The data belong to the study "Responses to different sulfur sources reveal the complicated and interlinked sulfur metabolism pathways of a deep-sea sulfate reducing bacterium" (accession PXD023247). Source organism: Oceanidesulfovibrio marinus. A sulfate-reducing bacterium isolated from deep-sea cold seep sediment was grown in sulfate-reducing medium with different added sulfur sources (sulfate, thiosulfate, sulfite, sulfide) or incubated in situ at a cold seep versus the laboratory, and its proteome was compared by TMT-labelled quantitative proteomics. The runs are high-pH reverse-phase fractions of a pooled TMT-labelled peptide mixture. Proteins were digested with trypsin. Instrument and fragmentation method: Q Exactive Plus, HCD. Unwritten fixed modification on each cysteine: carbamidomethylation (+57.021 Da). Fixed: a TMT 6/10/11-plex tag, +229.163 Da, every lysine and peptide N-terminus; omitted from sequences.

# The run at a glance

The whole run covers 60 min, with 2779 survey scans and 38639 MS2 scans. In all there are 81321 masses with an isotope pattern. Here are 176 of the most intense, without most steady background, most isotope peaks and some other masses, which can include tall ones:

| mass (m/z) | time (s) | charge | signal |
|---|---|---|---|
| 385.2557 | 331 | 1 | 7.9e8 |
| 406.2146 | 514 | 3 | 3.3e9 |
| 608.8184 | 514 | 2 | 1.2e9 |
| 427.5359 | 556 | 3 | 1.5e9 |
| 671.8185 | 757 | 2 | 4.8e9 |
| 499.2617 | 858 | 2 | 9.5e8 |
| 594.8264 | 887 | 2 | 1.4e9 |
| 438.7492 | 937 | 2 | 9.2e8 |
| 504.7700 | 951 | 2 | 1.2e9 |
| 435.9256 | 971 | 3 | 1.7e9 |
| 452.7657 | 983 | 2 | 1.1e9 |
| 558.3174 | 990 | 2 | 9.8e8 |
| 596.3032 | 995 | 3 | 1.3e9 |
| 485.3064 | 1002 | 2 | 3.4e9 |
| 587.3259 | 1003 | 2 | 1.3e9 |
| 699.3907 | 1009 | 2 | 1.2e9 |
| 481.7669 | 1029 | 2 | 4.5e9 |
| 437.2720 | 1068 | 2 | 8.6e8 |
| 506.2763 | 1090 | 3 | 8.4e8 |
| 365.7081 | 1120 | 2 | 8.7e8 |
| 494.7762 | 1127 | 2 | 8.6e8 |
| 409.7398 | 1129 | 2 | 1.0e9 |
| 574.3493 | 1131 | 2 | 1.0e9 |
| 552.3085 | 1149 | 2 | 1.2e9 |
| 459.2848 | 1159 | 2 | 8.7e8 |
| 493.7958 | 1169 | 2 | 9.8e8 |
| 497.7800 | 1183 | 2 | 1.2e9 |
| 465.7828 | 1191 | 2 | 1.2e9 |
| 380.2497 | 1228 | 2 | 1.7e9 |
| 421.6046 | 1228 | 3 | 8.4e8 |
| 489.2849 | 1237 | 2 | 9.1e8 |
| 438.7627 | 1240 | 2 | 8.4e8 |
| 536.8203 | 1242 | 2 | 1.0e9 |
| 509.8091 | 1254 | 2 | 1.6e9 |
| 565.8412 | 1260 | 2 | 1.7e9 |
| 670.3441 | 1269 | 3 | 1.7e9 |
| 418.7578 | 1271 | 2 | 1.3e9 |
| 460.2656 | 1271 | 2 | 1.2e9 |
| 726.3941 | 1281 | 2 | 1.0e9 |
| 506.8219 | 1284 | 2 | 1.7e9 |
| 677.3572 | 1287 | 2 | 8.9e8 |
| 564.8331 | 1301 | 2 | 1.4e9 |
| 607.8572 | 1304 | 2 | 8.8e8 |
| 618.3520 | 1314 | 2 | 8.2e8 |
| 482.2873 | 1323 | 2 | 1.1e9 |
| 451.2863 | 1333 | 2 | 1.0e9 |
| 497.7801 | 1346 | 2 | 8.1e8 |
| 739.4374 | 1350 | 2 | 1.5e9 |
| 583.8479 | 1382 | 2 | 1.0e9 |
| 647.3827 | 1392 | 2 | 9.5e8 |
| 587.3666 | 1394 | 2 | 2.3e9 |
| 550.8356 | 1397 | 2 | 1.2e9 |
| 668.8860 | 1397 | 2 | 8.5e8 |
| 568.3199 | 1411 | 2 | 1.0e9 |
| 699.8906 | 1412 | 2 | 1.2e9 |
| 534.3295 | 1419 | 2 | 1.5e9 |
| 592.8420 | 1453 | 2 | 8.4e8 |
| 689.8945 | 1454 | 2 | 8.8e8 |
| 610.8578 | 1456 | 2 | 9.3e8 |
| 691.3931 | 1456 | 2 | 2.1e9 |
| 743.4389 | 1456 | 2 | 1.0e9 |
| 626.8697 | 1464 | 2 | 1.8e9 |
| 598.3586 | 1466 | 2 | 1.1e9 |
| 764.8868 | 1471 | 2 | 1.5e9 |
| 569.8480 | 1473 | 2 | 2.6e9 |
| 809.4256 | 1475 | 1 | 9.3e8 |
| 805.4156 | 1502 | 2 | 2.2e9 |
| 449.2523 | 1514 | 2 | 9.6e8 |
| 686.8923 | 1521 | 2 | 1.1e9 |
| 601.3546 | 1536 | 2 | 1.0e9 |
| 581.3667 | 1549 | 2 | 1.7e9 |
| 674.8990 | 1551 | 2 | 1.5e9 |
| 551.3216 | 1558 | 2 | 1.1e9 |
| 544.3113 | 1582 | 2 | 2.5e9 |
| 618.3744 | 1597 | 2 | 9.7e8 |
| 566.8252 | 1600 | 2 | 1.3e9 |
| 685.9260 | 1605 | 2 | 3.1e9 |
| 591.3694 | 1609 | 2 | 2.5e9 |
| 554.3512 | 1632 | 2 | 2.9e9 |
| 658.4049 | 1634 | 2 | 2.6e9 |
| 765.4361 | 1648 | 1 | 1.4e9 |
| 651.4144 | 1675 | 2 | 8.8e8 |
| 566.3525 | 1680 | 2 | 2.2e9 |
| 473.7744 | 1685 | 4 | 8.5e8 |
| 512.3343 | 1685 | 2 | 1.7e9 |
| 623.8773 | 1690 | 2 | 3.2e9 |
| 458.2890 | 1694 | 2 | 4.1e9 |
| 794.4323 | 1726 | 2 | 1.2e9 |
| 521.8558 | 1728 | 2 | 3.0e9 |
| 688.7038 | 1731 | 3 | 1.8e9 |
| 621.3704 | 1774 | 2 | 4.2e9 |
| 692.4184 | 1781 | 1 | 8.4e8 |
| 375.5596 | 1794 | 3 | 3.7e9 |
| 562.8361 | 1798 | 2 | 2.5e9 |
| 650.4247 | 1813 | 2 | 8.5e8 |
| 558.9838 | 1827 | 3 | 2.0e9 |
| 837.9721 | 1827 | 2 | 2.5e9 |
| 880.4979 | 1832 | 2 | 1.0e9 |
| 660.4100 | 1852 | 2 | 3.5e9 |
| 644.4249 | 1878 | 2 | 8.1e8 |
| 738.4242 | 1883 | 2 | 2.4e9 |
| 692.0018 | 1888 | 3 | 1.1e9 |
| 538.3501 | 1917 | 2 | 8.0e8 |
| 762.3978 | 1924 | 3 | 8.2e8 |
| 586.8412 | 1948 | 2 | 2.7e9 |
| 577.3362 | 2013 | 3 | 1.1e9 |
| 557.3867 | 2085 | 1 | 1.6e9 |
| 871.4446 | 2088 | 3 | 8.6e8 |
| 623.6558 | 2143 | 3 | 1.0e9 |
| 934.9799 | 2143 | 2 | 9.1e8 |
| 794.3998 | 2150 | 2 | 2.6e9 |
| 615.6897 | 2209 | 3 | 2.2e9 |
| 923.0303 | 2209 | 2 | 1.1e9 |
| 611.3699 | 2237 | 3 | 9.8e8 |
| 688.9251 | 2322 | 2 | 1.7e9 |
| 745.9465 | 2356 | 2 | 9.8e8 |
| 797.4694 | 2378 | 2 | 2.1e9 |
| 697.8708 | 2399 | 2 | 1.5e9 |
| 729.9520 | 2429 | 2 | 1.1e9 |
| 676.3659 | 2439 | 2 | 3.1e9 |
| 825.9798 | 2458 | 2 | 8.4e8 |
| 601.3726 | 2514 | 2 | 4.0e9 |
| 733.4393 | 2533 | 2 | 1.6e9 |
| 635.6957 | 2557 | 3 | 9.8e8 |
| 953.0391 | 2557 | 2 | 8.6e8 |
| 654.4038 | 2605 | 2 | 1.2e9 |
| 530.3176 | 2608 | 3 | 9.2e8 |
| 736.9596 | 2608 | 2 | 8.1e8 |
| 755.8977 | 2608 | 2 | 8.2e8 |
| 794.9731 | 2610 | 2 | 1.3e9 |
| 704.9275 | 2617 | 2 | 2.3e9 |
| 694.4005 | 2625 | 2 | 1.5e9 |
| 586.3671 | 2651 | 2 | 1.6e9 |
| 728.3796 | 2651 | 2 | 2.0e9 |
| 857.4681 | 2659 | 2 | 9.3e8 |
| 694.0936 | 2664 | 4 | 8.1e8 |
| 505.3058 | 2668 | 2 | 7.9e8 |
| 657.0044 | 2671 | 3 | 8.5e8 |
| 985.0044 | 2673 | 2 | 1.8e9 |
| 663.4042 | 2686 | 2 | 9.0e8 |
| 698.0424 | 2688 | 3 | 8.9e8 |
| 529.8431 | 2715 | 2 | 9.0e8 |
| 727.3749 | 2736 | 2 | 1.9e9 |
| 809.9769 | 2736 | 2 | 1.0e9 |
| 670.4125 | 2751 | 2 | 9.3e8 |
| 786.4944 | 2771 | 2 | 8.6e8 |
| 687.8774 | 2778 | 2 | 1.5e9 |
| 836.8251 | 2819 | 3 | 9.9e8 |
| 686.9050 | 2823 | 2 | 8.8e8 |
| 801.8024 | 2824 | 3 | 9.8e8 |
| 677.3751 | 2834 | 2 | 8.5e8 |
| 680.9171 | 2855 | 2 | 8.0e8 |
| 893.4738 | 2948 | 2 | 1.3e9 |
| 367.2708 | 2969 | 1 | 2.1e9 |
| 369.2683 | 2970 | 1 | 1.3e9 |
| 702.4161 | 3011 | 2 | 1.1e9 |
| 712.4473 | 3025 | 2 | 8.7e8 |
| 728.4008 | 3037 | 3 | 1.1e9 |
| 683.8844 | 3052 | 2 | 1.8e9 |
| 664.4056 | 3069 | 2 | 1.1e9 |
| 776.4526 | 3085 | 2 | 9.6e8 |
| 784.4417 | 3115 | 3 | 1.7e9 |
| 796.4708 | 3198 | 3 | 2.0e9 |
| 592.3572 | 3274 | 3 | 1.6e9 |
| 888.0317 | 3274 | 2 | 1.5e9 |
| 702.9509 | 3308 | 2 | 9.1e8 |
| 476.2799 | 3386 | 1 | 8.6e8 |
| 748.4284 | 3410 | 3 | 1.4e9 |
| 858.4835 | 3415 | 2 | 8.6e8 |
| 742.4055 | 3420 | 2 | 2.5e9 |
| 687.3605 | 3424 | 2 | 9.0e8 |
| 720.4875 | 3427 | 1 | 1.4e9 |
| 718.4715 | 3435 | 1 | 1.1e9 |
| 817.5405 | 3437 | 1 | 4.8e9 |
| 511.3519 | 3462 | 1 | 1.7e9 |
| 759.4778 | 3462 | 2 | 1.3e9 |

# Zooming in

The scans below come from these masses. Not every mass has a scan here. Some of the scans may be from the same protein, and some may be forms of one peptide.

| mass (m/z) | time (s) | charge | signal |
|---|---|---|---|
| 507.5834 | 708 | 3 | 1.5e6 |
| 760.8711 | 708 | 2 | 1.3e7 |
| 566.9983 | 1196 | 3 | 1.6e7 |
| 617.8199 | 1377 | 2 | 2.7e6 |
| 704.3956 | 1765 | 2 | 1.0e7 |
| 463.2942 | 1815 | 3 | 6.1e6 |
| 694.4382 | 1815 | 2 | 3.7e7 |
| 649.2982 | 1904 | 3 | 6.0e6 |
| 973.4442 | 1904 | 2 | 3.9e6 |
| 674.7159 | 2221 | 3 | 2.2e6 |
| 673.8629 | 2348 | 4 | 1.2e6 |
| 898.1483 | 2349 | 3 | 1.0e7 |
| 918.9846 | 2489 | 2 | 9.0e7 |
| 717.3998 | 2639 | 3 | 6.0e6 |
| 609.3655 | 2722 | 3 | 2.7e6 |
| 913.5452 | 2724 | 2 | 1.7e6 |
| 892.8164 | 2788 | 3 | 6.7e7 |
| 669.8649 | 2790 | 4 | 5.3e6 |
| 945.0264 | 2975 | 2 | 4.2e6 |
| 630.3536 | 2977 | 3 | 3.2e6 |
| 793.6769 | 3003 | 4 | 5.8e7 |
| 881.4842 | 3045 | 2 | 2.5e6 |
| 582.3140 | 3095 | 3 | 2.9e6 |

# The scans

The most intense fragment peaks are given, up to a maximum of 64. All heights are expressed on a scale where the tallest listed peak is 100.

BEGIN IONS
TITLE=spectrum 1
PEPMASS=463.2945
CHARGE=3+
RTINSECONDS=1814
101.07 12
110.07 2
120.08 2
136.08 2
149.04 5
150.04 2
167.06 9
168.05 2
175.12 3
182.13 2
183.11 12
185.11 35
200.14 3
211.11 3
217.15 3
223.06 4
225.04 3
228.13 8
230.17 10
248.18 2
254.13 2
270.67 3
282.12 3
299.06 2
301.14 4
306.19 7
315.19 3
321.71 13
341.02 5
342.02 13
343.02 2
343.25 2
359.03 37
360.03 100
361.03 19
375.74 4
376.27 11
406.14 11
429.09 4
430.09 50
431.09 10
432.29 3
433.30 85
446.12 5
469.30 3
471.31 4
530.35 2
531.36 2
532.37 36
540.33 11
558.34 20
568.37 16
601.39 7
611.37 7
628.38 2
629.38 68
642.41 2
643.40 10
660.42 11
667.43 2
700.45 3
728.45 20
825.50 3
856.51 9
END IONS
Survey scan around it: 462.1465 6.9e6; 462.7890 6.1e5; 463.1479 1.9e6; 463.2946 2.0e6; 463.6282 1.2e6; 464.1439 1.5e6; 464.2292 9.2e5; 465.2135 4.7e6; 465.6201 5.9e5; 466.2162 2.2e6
Fragment ions:
376.27 y1 +K
433.30 y2 +G
217.15 y2^2
532.37 y3 +V
660.42 y4 +Q
343.25 b1 +L
471.31 b3 +GA
558.34 b4 +S
629.38 b5 +A
728.45 b6 +V
856.51 b7 +Q
642.41 y4-18
643.40 y4-17
540.33 b4-18
611.37 b5-18
530.35 a4
601.39 a5
700.45 a6
101.07 imm Q
230.17 intact tag
Proposed peptides: {"LGASAVQVGK": "99%"}
Protein: glutamate synthase (NADPH) (DQK91_01380, A0A6P1ZLD3)

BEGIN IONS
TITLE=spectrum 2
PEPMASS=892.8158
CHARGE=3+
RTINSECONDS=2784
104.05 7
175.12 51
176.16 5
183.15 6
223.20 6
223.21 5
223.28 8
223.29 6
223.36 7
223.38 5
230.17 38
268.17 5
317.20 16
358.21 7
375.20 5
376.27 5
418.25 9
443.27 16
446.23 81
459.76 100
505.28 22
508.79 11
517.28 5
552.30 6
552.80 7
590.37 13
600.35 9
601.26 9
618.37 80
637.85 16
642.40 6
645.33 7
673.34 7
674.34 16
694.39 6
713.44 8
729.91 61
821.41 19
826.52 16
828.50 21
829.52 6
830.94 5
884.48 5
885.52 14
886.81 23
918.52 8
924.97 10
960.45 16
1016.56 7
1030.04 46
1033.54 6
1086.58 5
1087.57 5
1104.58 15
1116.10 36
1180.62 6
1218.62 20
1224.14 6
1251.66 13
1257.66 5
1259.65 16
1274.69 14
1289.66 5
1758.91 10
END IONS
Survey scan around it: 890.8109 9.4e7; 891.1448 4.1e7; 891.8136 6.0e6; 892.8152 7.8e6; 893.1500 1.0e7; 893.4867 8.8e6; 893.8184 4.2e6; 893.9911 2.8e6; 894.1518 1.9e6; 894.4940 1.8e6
Fragment ions:
175.12 y1 +R
375.20 y3 +AE
446.23 y4 +A
918.52 y6 +KD
459.76 y6^2
1033.54 y7 +D
517.28 y7^2
1104.58 y8 +A
552.80 y8^2
1274.69 y10 +GI
637.85 y10^2
694.39 y11^2 +L
729.91 y12^2 +A
830.94 y14^2 +SD
924.97 y16^2 +GM
1030.04 y18^2 +PI
1086.58 y19^2 +L
1180.62 y21^2 +TS
317.20 b1 +S
418.25 b2 +T
505.28 b3 +S
618.37 b4 +L
828.50 b6 +PI
885.52 b7 +G
1016.56 b8 +M
1218.62 b10 +SD
1289.66 b11 +A
1758.91 b16
1116.10 b18^2 +KD
1251.66 b21^2 +AAE
1257.66 y10-17
600.35 b4-18
590.37 a4
886.81 parent-18^3
268.17 internal PIG
601.26 internal PIGMSD
104.05 imm M
230.17 intact tag
Proposed peptides: {"STSLPIGMSDALGIADKDAAER": "99%"}
Protein: glutamate synthase (NADPH) (DQK91_01380, A0A6P1ZLD3)

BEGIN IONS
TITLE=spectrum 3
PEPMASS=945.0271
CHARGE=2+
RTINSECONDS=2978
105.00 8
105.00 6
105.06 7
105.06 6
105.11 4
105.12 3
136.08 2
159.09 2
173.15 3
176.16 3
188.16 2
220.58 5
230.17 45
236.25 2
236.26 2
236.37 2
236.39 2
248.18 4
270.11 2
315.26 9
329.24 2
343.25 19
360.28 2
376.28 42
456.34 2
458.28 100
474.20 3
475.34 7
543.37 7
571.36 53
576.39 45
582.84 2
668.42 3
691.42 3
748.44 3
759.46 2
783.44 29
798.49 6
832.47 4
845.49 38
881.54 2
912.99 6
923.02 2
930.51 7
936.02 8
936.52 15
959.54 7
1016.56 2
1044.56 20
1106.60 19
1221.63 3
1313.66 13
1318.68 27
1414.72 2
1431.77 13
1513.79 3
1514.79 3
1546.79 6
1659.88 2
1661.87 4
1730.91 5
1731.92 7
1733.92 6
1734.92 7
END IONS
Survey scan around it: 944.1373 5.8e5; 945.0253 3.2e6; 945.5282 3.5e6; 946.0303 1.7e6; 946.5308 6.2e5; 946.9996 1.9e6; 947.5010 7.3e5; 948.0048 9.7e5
Fragment ions:
376.28 y1 +K
475.34 y2 +V
576.39 y3 +T
691.42 y4 +D
748.44 y5 +G
845.49 y6 +P
959.54 y7 +N
1106.60 y8 +F
1221.63 y9 +D
1318.68 y10 +P
1431.77 y11 +L
1546.79 y12 +D
343.25 b1 +L
458.28 b2 +D
571.36 b3 +L
668.42 b4 +P
783.44 b5 +D
930.51 b6 +F
1044.56 b7 +N
1313.66 b10 +PGD
1414.72 b11 +T
315.26 a1
543.37 a3
1016.56 a7
936.02 parent-18^2
936.52 parent-17^2
270.11 internal PGD
474.20 internal PDFN
230.17 intact tag
Proposed peptides: {"LDLPDFNPGDTVK": "99%"}
Protein: Large ribosomal subunit protein bL19 (rplS, A0A6P1ZKP1)

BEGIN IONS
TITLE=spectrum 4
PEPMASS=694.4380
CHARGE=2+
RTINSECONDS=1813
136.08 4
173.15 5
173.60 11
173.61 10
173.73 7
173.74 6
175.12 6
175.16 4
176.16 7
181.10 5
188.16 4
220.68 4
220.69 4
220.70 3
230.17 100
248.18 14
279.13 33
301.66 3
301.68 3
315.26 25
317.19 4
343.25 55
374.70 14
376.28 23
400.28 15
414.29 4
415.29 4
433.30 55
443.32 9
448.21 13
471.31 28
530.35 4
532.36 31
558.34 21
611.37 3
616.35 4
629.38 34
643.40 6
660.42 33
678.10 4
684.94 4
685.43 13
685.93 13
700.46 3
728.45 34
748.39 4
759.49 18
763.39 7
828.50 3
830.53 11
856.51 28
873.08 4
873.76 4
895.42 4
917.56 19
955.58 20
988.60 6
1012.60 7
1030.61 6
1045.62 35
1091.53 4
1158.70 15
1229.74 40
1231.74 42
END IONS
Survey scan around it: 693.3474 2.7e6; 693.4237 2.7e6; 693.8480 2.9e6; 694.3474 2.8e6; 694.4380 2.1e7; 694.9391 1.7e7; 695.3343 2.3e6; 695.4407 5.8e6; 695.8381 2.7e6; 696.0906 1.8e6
The same neutral mass as scan 1, in a different charge state and at about the same time. Recurring here: that scan's b4, b5, b6, b7, y1, y2, y3 and y4.
Fragment ions:
376.28 y1 +K
433.30 y2 +G
532.36 y3 +V
660.42 y4 +Q
759.49 y5 +V
830.53 y6 +A
917.56 y7 +S
988.60 y8 +A
1045.62 y9 +G
343.25 b1 +L
400.28 b2 +G
471.31 b3 +A
558.34 b4 +S
629.38 b5 +A
728.45 b6 +V
856.51 b7 +Q
955.58 b8 +V
1012.60 b9 +G
643.40 y4-17
611.37 b5-18
315.26 a1
443.32 a3
530.35 a4
700.46 a6
685.43 parent-18^2
685.93 parent-17^2
230.17 intact tag
Proposed peptides: {"LGASAVQVGK": "99%"}
Protein: glutamate synthase (NADPH) (DQK91_01380, A0A6P1ZLD3)

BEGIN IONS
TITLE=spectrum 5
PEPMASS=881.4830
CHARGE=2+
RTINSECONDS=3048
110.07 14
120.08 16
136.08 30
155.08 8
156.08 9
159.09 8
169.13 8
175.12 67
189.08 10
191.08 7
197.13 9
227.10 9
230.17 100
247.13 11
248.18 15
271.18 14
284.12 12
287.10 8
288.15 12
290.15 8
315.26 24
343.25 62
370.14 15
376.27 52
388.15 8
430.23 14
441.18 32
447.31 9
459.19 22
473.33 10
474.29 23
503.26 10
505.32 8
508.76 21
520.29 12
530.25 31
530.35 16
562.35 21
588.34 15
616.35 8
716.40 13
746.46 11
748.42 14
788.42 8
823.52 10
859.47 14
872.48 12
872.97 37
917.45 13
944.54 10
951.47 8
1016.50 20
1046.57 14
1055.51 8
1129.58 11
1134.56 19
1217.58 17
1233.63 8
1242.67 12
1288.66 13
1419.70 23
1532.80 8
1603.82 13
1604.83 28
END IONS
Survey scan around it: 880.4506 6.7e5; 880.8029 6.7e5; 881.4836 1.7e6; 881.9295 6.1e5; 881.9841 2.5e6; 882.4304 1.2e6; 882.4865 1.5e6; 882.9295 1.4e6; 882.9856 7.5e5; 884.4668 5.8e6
Fragment ions:
175.12 y1 +R
520.29 y4 +TML
746.46 y6 +LI
1046.57 y9 +GNE
1288.66 y11 +NQ
1419.70 y12 +M
343.25 b1 +L
474.29 b2 +M
588.34 b3 +N
716.40 b4 +Q
1016.50 b7 +GNE
1129.58 b8 +L
1242.67 b9 +I
271.18 y2-17
503.26 y4-17
616.35 y5-17
315.26 a1
872.97 parent-17^2
230.17 intact tag
Proposed peptides: {"LMNQGNELITMLR": "99%"}
Protein: MCE family protein (DQK91_04095, A0A6P1ZND8)

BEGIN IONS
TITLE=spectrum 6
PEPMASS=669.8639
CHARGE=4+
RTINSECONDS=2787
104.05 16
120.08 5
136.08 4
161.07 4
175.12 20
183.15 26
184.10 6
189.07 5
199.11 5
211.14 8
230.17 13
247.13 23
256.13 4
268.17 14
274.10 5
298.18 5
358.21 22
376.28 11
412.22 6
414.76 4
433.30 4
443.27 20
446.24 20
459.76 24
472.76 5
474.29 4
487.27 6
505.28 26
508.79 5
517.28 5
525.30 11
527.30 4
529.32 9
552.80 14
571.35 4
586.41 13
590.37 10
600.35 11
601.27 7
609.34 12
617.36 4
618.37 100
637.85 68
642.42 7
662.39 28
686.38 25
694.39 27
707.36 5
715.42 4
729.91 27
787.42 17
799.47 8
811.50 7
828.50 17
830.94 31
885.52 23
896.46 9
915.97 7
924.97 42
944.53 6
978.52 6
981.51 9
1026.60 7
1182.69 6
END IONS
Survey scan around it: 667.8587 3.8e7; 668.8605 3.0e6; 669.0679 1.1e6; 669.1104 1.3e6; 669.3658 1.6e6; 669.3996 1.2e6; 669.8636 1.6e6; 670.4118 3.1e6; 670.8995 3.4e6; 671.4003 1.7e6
Same neutral mass as scan 2, in a different charge state and at about the same time. The peaks in common include that scan's y6^2, y7^2, y8^2, y10^2, y11^2, y12^2, y14^2 and y16^2.
Fragment ions:
175.12 y1 +R
446.24 y4 +AAE
459.76 y6^2 +KD
517.28 y7^2 +D
552.80 y8^2 +A
609.34 y9^2 +I
637.85 y10^2 +G
694.39 y11^2 +L
729.91 y12^2 +A
787.42 y13^2 +D
830.94 y14^2 +S
896.46 y15^2 +M
924.97 y16^2 +G
981.51 y17^2 +I
505.28 b3 +STS
618.37 b4 +L
715.42 b5 +P
828.50 b6 +I
885.52 b7 +G
915.97 y16-18^2
487.27 b3-18
600.35 b4-18
590.37 a4
161.07 internal GM-28
183.15 internal LP-28
189.07 internal GM
211.14 internal LP
268.17 internal PIG
274.10 internal SDA
298.18 internal SLP
601.27 internal PIGMSD
104.05 imm M
230.17 intact tag
Proposed peptides: {"STSLPIGMSDALGIADKDAAER": "99%"}
Protein: glutamate synthase (NADPH) (DQK91_01380, A0A6P1ZLD3)

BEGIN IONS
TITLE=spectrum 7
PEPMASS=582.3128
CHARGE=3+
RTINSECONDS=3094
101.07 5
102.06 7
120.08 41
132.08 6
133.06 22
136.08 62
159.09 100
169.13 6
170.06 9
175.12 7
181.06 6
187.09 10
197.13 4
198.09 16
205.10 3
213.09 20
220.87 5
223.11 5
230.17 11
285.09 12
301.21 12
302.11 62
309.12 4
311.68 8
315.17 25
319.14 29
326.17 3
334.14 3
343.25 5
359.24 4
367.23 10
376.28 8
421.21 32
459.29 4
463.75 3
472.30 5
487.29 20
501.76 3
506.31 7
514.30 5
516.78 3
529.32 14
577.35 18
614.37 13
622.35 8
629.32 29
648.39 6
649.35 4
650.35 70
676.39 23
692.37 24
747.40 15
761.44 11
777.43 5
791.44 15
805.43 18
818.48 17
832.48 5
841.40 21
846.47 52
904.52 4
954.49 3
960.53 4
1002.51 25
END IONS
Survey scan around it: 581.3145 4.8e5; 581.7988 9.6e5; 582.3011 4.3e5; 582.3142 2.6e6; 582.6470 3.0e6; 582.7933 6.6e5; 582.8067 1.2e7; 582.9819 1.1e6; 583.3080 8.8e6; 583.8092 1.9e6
Fragment ions:
175.12 y1 +R
359.24 y3 +LA
506.31 y4 +F
577.35 y5 +A
692.37 y6 +D
791.44 y7 +V
904.52 y8 +I
367.23 b1 +H
514.30 b2 +F
629.32 b3 +D
315.17 b3^2
841.40 b5 +PD
421.21 b5^2
954.49 b6 +I
326.17 internal PDI
334.14 internal DAF
120.08 imm F
230.17 intact tag
Proposed peptides: {"HFDPDIVDAFLAR": "99%"}
Protein: Phosphohydrolase (DQK91_17515, A0A6P1ZFT3)

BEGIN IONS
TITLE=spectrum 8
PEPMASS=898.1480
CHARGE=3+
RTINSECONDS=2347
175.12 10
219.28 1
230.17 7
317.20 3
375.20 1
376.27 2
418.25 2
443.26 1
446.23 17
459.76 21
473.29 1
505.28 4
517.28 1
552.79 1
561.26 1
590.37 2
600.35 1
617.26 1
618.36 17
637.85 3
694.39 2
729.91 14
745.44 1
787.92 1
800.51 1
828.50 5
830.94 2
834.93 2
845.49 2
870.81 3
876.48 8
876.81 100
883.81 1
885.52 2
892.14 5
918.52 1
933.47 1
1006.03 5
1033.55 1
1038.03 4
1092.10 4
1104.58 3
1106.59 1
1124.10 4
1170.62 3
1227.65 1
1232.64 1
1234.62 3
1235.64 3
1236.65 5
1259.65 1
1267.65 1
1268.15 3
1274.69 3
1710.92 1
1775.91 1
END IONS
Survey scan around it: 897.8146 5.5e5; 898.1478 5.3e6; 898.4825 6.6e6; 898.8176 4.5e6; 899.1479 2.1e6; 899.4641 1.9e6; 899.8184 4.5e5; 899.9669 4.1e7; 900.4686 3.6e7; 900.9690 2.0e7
Against scan 6, this peptide measures about 16.00 Da heavier. Recurring here: scan 6's y4, y6^2, y7^2, y8^2, y10^2, y11^2, y12^2 and y14^2.
Fragment ions:
175.12 y1 +R
375.20 y3 +AE
446.23 y4 +A
561.26 y5 +D
918.52 y6 +K
459.76 y6^2
1033.55 y7 +D
517.28 y7^2
1104.58 y8 +A
552.79 y8^2
1274.69 y10 +GI
637.85 y10^2
694.39 y11^2 +L
729.91 y12^2 +A
830.94 y14^2 +SD
1038.03 y18^2
317.20 b1 +S
418.25 b2 +T
505.28 b3 +S
618.36 b4 +L
828.50 b6 +PI
885.52 b7 +G
1234.62 b10 +M[Oxidation]SD
1124.10 b18^2
1259.65 b21^2 +AAE
1006.03 y18-64^2
600.35 b4-18
1170.62 b10-64
590.37 a4
800.51 a6
876.81 parent-64^3
892.14 parent-18^3
473.29 internal DK
617.26 internal PIGM[Oxidation]SD
230.17 intact tag
Proposed peptides: {"STSLPIGM[Oxidation]SDALGIADKDAAER": "99%"}
Protein: glutamate synthase (NADPH) (DQK91_01380, A0A6P1ZLD3)

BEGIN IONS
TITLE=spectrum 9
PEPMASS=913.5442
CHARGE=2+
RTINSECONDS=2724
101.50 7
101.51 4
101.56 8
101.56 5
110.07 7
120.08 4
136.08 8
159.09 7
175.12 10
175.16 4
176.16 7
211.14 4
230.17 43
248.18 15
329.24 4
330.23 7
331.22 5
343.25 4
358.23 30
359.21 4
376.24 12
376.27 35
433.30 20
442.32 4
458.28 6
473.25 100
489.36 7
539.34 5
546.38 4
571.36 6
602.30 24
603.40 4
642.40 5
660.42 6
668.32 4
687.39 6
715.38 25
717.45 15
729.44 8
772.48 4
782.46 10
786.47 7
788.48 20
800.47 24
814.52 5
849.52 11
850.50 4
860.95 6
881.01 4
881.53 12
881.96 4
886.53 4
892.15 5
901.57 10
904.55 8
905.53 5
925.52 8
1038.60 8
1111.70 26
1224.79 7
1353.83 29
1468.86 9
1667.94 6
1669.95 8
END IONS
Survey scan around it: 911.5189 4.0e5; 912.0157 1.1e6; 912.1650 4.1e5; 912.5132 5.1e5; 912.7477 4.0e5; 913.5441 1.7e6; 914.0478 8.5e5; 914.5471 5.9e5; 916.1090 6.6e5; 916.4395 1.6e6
Fragment ions:
376.27 y1 +K
433.30 y2 +G
546.38 y3 +I
603.40 y4 +G
660.42 y5 +G
717.45 y6 +G
788.48 y7 +A
901.57 y8 +I
1111.70 y10 +PI
1224.79 y11 +L
1353.83 y12 +E
1468.86 y13 +N[Deamidated]
358.23 b1 +Q
473.25 b2 +N[Deamidated]
602.30 b3 +E
715.38 b4 +L
925.52 b6 +PI
1038.60 b7 +I
330.23 a1
687.39 a4
211.14 internal LP
230.17 intact tag
Proposed peptides: {"QN[Deamidated]ELPIIAGGGIGK": "98%"}
Protein: glutamate synthase (NADPH) (DQK91_01380, A0A6P1ZLD3)

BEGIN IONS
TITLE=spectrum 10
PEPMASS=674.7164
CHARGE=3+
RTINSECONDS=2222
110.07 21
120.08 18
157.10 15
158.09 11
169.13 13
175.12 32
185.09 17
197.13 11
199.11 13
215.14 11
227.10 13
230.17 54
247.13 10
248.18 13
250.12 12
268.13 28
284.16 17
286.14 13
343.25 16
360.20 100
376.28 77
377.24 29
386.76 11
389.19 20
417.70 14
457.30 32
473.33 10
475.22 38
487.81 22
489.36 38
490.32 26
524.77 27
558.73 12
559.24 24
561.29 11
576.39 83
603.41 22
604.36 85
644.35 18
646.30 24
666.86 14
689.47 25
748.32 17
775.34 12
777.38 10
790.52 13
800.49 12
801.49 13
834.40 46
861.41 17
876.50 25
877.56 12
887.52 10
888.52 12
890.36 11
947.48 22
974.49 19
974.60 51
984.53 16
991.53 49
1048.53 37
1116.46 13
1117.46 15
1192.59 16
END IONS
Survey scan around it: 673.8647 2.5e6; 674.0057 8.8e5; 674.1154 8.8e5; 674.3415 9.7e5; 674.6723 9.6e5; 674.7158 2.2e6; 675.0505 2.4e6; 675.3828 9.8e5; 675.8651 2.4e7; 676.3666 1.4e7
Fragment ions:
376.28 y1 +K
489.36 y2 +L
576.39 y3 +S
689.47 y4 +L
790.52 y5 +T
877.56 y6 +S
974.60 y7 +P
487.81 y7^2
777.38 b5
834.40 b6 +G
947.48 b7 +L
1048.53 b8 +T
386.76 y5-18^2
984.53 b8-64
268.13 internal TPS-18
286.14 internal TPS
230.17 intact tag
Proposed peptides: {"M[Oxidation]QSNAGLTPSTLSLK": "99%"}
Protein: glutamate synthase (NADPH) (DQK91_01380, A0A6P1ZLD3)

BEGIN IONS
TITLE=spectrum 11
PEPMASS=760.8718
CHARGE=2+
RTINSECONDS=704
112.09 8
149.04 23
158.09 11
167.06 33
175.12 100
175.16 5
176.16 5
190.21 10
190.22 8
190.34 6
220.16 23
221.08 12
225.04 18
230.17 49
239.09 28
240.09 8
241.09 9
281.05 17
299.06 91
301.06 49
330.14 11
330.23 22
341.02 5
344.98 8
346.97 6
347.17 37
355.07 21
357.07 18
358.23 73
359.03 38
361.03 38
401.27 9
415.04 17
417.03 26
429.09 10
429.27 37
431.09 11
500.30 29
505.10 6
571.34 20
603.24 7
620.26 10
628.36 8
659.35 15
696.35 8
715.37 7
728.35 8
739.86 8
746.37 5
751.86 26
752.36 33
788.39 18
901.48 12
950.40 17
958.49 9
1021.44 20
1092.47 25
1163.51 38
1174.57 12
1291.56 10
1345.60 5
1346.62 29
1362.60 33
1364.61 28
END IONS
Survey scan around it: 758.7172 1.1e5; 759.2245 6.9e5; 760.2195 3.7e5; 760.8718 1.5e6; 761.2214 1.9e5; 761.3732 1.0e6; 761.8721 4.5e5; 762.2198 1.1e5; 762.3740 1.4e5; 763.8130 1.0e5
Fragment ions:
175.12 y1 +R
347.17 y3 +GD
620.26 y6 +GSE
950.40 y9 +GCI
1021.44 y10 +A
1092.47 y11 +A
1163.51 y12 +A
358.23 b1 +Q
429.27 b2 +A
500.30 b3 +A
571.34 b4 +A
628.36 b5 +G
788.39 b6 +C
901.48 b7 +I
958.49 b8 +G
1174.57 b10 +SE
1346.62 b12 +GD
158.09 y1-17
330.14 y3-17
603.24 y6-17
330.23 a1
401.27 a2
751.86 parent-18^2
752.36 parent-17^2
112.09 imm R-17
230.17 intact tag
Proposed peptides: {"QAAAGCIGSEGDR": "99%"}
Protein: glutamate synthase (NADPH) (DQK91_01380, A0A6P1ZLD3)

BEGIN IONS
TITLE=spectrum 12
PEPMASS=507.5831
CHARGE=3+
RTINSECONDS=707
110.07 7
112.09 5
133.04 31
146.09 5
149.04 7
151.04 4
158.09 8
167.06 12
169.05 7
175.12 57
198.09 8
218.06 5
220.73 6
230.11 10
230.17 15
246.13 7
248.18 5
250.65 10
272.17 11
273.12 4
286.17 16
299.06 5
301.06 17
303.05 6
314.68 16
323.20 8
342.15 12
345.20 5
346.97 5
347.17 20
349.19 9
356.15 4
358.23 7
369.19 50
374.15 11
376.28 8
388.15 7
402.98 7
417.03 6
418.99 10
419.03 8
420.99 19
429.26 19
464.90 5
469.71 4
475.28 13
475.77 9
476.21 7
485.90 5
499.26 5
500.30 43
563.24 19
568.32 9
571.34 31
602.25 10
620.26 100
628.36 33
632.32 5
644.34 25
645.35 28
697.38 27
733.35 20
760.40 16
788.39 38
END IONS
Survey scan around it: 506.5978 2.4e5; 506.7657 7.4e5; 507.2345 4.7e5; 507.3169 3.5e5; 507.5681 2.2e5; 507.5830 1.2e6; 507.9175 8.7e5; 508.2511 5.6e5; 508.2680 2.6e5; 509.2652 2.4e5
Same neutral mass as scan 11, at another charge and at about the same time. Recurring here: that scan's b2, b3, b4, b5, b6, y1, y3 and y6.
Fragment ions:
175.12 y1 +R
347.17 y3 +GD
476.21 y4 +E
563.24 y5 +S
620.26 y6 +G
733.35 y7 +I
358.23 b1 +Q
429.26 b2 +A
500.30 b3 +A
571.34 b4 +A
628.36 b5 +G
788.39 b6 +C
158.09 y1-17
273.12 y2-17
602.25 y6-18
760.40 a6
218.06 internal GC
112.09 imm R-17
133.04 imm C(cam)
230.17 intact tag
Proposed peptides: {"QAAAGCIGSEGDR": "99%"}
Protein: glutamate synthase (NADPH) (DQK91_01380, A0A6P1ZLD3)

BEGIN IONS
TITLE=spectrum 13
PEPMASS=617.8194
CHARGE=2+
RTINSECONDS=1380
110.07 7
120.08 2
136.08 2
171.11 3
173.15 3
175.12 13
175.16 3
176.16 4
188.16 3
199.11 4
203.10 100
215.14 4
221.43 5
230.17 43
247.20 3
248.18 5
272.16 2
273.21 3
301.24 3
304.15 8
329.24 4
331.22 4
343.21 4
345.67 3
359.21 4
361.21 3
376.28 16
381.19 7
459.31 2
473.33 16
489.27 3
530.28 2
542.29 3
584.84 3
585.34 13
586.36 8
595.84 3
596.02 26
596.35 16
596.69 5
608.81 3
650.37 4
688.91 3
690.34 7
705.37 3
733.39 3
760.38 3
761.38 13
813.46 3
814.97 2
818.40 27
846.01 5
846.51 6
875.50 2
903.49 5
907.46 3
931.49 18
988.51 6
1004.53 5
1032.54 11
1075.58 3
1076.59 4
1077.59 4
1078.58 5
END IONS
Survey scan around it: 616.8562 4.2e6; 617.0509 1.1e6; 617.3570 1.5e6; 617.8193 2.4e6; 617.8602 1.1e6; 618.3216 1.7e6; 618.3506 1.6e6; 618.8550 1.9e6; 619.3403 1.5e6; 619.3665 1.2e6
Fragment ions:
203.10 y2 +PS
304.15 y3 +T
361.21 b1 +M
489.27 b2 +Q
690.34 b4 +SN
761.38 b5 +A
818.40 b6 +G
931.49 b7 +L
1032.54 b8 +T
733.39 a5
903.49 a7
1004.53 a8
608.81 parent-18^2
272.16 internal GLT
230.17 intact tag
Proposed peptides: {"MQSNAGLTPS": "99%"}
Protein: glutamate synthase (NADPH) (DQK91_01380, A0A6P1ZLD3)

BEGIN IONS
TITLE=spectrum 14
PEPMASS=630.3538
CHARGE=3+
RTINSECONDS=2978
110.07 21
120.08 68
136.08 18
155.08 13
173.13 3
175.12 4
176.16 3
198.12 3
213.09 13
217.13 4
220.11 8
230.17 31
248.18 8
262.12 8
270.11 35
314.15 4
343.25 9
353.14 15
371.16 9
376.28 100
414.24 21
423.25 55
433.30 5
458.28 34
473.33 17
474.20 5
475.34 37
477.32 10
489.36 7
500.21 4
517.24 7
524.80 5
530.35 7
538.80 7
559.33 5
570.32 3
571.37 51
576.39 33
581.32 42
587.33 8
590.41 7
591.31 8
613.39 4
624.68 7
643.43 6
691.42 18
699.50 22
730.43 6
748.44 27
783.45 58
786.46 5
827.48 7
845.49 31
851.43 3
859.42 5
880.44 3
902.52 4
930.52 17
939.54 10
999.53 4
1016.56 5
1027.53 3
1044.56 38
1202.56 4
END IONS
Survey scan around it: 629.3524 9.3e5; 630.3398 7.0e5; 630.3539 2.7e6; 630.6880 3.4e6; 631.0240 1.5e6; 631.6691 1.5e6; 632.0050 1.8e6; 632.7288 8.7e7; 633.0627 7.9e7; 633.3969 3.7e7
Same neutral mass as scan 3, at another charge and at about the same time. The peaks in common include scan 3's b6, b7, y1, y2, y3, y4, y5 and y6.
Fragment ions:
376.28 y1 +K
475.34 y2 +V
576.39 y3 +T
691.42 y4 +D
748.44 y5 +G
845.49 y6 +P
423.25 y6^2
343.25 b1 +L
458.28 b2 +D
571.37 b3 +L
783.45 b5 +PD
930.52 b6 +F
1044.56 b7 +N
730.43 y5-18
827.48 y6-18
414.24 y6-18^2
1027.53 b7-17
902.52 a6
1016.56 a7
624.68 parent-17^3
155.08 internal PG
213.09 internal PD
262.12 internal FN
270.11 internal PGD
371.16 internal PGDT
474.20 internal PDFN
120.08 imm F
230.17 intact tag
Proposed peptides: {"LDLPDFNPGDTVK": "99%"}
Protein: Large ribosomal subunit protein bL19 (rplS, A0A6P1ZKP1)

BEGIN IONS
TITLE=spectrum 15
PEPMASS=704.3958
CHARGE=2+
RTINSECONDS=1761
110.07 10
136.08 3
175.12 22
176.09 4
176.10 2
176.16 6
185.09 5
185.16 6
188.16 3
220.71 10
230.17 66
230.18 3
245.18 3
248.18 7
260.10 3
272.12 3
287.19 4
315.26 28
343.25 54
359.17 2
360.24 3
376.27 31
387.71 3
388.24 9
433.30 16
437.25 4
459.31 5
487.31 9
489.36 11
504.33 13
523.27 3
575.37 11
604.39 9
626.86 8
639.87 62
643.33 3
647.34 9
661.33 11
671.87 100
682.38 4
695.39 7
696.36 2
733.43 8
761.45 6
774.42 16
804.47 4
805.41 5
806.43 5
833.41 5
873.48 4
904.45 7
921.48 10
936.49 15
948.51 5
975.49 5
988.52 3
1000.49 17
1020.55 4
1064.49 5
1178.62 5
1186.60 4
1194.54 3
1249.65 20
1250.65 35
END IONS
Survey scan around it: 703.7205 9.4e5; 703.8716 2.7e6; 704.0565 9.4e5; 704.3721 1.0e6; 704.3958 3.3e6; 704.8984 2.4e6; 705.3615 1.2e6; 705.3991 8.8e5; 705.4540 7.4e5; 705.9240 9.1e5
Fragment ions:
376.27 y1 +K
433.30 y2 +G
504.33 y3 +A
575.37 y4 +A
761.45 y5 +W
921.48 y6 +C
1020.55 y7 +V
287.19 b1 +G
388.24 b2 +T
487.31 b3 +V
647.34 b4 +C
833.41 b5 +W
904.45 b6 +A
975.49 b7 +A
360.24 a2
459.31 a3
695.39 parent-18^2
230.17 intact tag
Proposed peptides: {"GTVCWAAGK": "99%"}
Protein: PilZ domain-containing protein (E8L03_20160, A0ABX6NKG1)

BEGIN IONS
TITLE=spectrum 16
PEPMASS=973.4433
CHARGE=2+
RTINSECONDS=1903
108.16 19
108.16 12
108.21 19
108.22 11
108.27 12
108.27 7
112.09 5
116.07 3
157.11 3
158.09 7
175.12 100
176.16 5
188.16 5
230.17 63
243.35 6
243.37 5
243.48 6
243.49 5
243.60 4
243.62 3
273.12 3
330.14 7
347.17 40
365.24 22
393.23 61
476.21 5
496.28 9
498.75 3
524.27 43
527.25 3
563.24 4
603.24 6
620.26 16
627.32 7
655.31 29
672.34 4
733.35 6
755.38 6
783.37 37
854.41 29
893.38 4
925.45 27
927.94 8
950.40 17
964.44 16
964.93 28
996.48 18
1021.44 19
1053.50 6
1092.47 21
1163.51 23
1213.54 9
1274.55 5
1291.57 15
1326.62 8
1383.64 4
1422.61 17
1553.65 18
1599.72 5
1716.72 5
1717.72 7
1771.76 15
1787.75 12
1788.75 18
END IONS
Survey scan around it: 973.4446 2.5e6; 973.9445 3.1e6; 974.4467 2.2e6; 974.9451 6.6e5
Compared with scan 11, this peptide measures about 425.14 Da heavier. Recurring here: scan 11's y1, y3, y6, y9, y10, y11 and y12. Shifted by that mass: that scan's b1 to 783.37 (b4 here), b2 to 854.41 (b5 here), b3 to 925.45 (b6 here), b4 to 996.48 (b7 here), b5 to 1053.50 (b8 here).
Fragment ions:
175.12 y1 +R
347.17 y3 +GD
476.21 y4 +E
563.24 y5 +S
620.26 y6 +G
733.35 y7 +I
893.38 y8 +C
950.40 y9 +G
1021.44 y10 +A
1092.47 y11 +A
1163.51 y12 +A
1291.57 y13 +Q
1422.61 y14 +M
1553.65 y15 +M
393.23 b1 +Y
524.27 b2 +M
655.31 b3 +M
783.37 b4 +Q
854.41 b5 +A
925.45 b6 +A
996.48 b7 +A
1053.50 b8 +G
1213.54 b9 +C
1326.62 b10 +I
1383.64 b11 +G
1599.72 b13 +SE
1771.76 b15 +GD
157.11 y1-18
158.09 y1-17
273.12 y2-17
330.14 y3-17
603.24 y6-17
1274.55 y13-17
365.24 a1
496.28 a2
627.32 a3
755.38 a4
964.44 parent-18^2
964.93 parent-17^2
112.09 imm R-17
230.17 intact tag
Proposed peptides: {"YMMQAAAGCIGSEGDR": "99%"}
Protein: glutamate synthase (NADPH) (DQK91_01380, A0A6P1ZLD3)

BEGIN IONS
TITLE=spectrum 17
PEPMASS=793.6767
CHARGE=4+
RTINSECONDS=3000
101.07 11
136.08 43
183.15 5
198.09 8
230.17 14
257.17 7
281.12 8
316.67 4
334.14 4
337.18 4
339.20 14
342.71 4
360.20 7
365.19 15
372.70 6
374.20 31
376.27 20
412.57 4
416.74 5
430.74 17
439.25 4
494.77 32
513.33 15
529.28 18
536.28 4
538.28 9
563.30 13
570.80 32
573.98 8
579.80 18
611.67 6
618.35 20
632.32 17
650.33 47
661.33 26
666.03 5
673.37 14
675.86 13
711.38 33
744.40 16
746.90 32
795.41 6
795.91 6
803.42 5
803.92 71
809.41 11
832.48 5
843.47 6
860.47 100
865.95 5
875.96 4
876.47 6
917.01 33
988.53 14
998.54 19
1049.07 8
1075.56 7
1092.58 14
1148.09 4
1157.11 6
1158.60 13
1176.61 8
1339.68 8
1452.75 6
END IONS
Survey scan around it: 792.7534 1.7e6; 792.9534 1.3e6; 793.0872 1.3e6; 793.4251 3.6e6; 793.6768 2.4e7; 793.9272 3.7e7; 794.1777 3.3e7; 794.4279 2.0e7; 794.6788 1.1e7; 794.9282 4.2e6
Fragment ions: none
Proposed peptides: unknown

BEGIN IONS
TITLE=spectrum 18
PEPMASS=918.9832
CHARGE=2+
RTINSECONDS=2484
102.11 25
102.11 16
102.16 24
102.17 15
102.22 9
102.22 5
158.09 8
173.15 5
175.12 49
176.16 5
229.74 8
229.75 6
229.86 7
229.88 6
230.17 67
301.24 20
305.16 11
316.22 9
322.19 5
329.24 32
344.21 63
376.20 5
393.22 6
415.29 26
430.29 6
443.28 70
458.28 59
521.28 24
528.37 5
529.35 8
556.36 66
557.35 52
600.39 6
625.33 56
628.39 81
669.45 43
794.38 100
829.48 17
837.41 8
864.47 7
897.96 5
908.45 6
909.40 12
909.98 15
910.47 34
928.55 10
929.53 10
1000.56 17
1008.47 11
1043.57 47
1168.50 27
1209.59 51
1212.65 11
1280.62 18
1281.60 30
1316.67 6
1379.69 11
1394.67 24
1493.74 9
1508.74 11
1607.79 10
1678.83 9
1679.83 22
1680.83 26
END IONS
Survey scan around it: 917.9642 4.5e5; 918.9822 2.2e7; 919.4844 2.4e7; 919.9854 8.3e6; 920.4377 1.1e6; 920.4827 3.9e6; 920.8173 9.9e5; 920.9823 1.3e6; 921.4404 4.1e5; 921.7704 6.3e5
Fragment ions:
175.12 y1 +R
322.19 y2 +F
393.22 y3 +A
521.28 y4 +Q
794.38 y7 +GSE
909.40 y8 +D
1008.47 y9 +V
1168.50 y10 +C
1281.60 y11 +L
1394.67 y12 +L
1493.74 y13 +V
344.21 b1 +N
443.28 b2 +V
556.36 b3 +L
669.45 b4 +L
829.48 b5 +C
928.55 b6 +V
1043.57 b7 +D
1316.67 b10 +GSE
158.09 y1-17
305.16 y2-17
376.20 y3-17
316.22 a1
415.29 a2
528.37 a3
909.98 parent-18^2
230.17 intact tag
Proposed peptides: {"NVLLCVDGSEQAFR": "99%"}
Protein: Universal stress protein (DQK91_04860, A0A6P1ZK66)

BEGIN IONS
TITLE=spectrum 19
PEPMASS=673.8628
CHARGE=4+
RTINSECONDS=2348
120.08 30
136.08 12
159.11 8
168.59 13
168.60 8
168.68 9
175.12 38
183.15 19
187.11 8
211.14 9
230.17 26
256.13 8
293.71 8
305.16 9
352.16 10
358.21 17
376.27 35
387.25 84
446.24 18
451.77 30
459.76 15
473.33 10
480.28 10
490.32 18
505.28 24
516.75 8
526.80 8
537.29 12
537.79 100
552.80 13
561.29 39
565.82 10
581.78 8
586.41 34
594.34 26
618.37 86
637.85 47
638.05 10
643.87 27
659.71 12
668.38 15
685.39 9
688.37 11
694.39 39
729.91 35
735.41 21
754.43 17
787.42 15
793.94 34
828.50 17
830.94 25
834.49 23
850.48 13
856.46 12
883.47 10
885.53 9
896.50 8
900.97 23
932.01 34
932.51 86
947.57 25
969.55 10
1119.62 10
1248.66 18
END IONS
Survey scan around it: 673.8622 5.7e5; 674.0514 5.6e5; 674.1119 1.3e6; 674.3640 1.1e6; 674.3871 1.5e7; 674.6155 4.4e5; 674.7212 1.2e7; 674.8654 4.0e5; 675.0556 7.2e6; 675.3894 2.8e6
Same neutral mass as scan 8, in a different charge state and at about the same time. Shared peaks include scan 8's y1, y4, y6^2, y8^2, y10^2, y11^2, y12^2 and y14^2.
Fragment ions:
175.12 y1 +R
446.24 y4 +AAE
459.76 y6^2 +KD
552.80 y8^2 +AD
637.85 y10^2 +GI
694.39 y11^2 +L
729.91 y12^2 +A
787.42 y13^2 +D
830.94 y14^2 +S
505.28 b3 +STS
618.37 b4 +L
828.50 b6 +PI
885.53 b7 +G
685.39 y11-18^2
230.17 intact tag
Proposed peptides: {"STSLPIGM[Oxidation]SDALGIADKDAAER": "99%"}
Protein: glutamate synthase (NADPH) (DQK91_01380, A0A6P1ZLD3)
Probably mixed in: AKDEGDIVTAQLFR (3+), giving y6 735.41, y8 947.57, y10 1119.62, y11 1248.66

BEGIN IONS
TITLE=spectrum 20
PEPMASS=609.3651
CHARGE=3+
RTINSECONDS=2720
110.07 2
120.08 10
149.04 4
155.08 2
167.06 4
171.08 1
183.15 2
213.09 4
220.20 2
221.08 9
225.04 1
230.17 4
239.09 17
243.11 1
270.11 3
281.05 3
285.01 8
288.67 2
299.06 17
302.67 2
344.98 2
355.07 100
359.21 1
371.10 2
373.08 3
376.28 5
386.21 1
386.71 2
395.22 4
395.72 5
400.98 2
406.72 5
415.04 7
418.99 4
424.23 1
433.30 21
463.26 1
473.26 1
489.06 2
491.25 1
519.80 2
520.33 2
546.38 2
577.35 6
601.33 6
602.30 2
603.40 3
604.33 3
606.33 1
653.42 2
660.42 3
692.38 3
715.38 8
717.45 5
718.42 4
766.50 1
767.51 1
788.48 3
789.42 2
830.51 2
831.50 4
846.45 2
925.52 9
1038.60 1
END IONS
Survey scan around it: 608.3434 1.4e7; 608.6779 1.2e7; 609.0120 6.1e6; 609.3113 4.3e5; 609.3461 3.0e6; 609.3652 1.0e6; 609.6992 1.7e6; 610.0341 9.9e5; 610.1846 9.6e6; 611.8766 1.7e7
The same neutral mass as scan 9, at another charge and at about the same time. A modification may sit on another residue here, which would move the fragments between the two sites. Shared peaks include that scan's b7, y1, y2, y3, y4, y5, y6 and y7.
Fragment ions:
376.28 y1 +K
433.30 y2 +G
546.38 y3 +I
603.40 y4 +G
660.42 y5 +G
717.45 y6 +G
788.48 y7 +A
359.21 b1 +Q[Deamidated]
473.26 b2 +N
602.30 b3 +E
715.38 b4 +L
925.52 b6 +PI
1038.60 b7 +I
230.17 intact tag
Proposed peptides: {"Q[Deamidated]NELPIIAGGGIGK": "90%", "QN[Deamidated]ELPIIAGGGIGK": "5%"}
Protein: glutamate synthase (NADPH) (DQK91_01380, A0A6P1ZLD3)

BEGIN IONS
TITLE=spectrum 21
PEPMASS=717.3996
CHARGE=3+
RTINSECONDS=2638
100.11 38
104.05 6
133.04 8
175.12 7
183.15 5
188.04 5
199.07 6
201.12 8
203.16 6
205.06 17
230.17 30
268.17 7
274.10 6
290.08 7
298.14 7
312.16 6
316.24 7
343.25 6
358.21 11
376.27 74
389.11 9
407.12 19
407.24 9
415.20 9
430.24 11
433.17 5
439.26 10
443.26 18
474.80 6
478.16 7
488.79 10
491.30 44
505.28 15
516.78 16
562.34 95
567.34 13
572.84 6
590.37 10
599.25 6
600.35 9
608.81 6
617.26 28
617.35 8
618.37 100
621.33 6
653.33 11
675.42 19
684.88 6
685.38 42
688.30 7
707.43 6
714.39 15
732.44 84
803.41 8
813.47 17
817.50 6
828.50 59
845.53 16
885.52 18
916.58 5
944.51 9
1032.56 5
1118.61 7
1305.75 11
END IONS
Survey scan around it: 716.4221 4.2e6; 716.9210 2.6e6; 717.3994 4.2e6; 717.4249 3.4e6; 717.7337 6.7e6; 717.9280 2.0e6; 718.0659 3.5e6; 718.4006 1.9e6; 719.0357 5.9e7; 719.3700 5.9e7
Relative to scan 19, this peptide measures about 542.25 Da lighter. Shared peaks include that scan's b3, b4, b6 and b7.
Fragment ions:
376.27 y1 +K
491.30 y2 +D
562.34 y3 +A
675.42 y4 +I
732.44 y5 +G
845.53 y6 +L
505.28 b3 +STS
618.37 b4 +L
828.50 b6 +PI
885.52 b7 +G
1032.56 b8 +M[Oxidation]
358.21 y5-17^2
653.33 y11-17^2
600.35 b4-18
590.37 a4
201.12 internal SL
205.06 internal GM[Oxidation]
268.17 internal PIG
274.10 internal SDA
407.12 internal GM[Oxidation]SD
415.20 internal PIGM[Oxidation]
617.26 internal PIGM[Oxidation]SD
104.05 imm M
230.17 intact tag
Proposed peptides: {"STSLPIGM[Oxidation]SDALGIADK": "99%"}
Protein: glutamate synthase (NADPH) (DQK91_01380, A0A6P1ZLD3)

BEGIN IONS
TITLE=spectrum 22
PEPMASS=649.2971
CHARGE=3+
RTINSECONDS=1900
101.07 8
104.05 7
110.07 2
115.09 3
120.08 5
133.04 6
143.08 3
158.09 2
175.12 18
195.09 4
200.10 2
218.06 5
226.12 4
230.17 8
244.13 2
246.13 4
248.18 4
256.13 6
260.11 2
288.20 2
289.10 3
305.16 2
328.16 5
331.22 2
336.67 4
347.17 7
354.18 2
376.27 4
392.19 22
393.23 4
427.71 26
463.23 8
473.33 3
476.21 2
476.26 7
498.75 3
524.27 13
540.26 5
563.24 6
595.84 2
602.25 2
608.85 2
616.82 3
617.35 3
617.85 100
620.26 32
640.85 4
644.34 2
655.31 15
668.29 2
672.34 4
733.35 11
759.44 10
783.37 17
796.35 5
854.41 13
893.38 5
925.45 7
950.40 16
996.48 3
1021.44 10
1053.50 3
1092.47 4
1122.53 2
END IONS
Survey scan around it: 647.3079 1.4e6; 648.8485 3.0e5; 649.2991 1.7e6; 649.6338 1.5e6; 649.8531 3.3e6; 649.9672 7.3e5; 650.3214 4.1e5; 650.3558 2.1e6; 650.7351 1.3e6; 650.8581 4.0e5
The same neutral mass as scan 16, in a different charge state and at about the same time. Shared peaks include that scan's y4, y5, y6, y7, y8, y9, y10 and y11.
Fragment ions:
175.12 y1 +R
347.17 y3 +GD
476.21 y4 +E
563.24 y5 +S
620.26 y6 +G
733.35 y7 +I
893.38 y8 +C
950.40 y9 +G
1021.44 y10 +A
1092.47 y11 +A
393.23 b1 +Y
524.27 b2 +M
655.31 b3 +M
783.37 b4 +Q
854.41 b5 +A
925.45 b6 +A
996.48 b7 +A
1053.50 b8 +G
158.09 y1-17
602.25 y6-18
200.10 internal AAG
289.10 internal AGC
101.07 imm Q
104.05 imm M
133.04 imm C(cam)
230.17 intact tag
Proposed peptides: {"YMMQAAAGCIGSEGDR": "99%"}
Protein: glutamate synthase (NADPH) (DQK91_01380, A0A6P1ZLD3)

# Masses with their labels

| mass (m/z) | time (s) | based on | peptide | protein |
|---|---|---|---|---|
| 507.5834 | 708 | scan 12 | QAAAGCIGSEGDR | glutamate synthase (NADPH) (A0A6P1ZLD3) |
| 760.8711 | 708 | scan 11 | QAAAGCIGSEGDR | glutamate synthase (NADPH) (A0A6P1ZLD3) |
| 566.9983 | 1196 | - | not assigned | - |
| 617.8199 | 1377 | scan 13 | MQSNAGLTPS | glutamate synthase (NADPH) (A0A6P1ZLD3) |
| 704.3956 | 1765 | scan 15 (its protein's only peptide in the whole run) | GTVCWAAGK | PilZ domain-containing protein (A0ABX6NKG1) (rests on one peptide) |
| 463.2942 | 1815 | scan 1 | LGASAVQVGK | glutamate synthase (NADPH) (A0A6P1ZLD3) |
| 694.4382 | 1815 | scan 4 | LGASAVQVGK | glutamate synthase (NADPH) (A0A6P1ZLD3) |
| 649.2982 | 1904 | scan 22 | YMMQAAAGCIGSEGDR | glutamate synthase (NADPH) (A0A6P1ZLD3) |
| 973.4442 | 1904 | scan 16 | YMMQAAAGCIGSEGDR | glutamate synthase (NADPH) (A0A6P1ZLD3) |
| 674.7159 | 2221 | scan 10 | M[Oxidation]QSNAGLTPSTLSLK | glutamate synthase (NADPH) (A0A6P1ZLD3) |
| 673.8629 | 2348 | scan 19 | STSLPIGM[Oxidation]SDALGIADKDAAER | glutamate synthase (NADPH) (A0A6P1ZLD3) |
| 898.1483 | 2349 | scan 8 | STSLPIGM[Oxidation]SDALGIADKDAAER | glutamate synthase (NADPH) (A0A6P1ZLD3) |
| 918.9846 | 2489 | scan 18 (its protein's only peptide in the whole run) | NVLLCVDGSEQAFR | Universal stress protein (A0A6P1ZK66) (rests on one peptide) |
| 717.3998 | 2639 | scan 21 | STSLPIGM[Oxidation]SDALGIADK | glutamate synthase (NADPH) (A0A6P1ZLD3) |
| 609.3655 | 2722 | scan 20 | Q[Deamidated]NELPIIAGGGIGK (site uncertain) | glutamate synthase (NADPH) (A0A6P1ZLD3) |
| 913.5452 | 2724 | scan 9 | QN[Deamidated]ELPIIAGGGIGK | glutamate synthase (NADPH) (A0A6P1ZLD3) |
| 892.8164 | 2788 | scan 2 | STSLPIGMSDALGIADKDAAER | glutamate synthase (NADPH) (A0A6P1ZLD3) |
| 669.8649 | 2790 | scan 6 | STSLPIGMSDALGIADKDAAER | glutamate synthase (NADPH) (A0A6P1ZLD3) |
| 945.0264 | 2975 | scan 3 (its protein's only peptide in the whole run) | LDLPDFNPGDTVK | rplS (rests on one peptide) |
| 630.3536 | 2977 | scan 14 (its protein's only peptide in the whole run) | LDLPDFNPGDTVK | rplS (rests on one peptide) |
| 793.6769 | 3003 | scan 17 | not assigned | - |
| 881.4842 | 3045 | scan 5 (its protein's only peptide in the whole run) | LMNQGNELITMLR | MCE family protein (A0A6P1ZND8) (rests on one peptide) |
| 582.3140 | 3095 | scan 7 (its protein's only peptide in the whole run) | HFDPDIVDAFLAR | Phosphohydrolase (A0A6P1ZFT3) (rests on one peptide) |

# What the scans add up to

- Scans 1, 2, 4, 6, 8, 9, 10, 11, 12, 13, 16, 19, 20, 21 and 22: 8 peptides of glutamate synthase (NADPH) (DQK91_01380, A0A6P1ZLD3). These scans cover residues 1-15, 411-424, 438-463 and 517-538 of its 545 residues.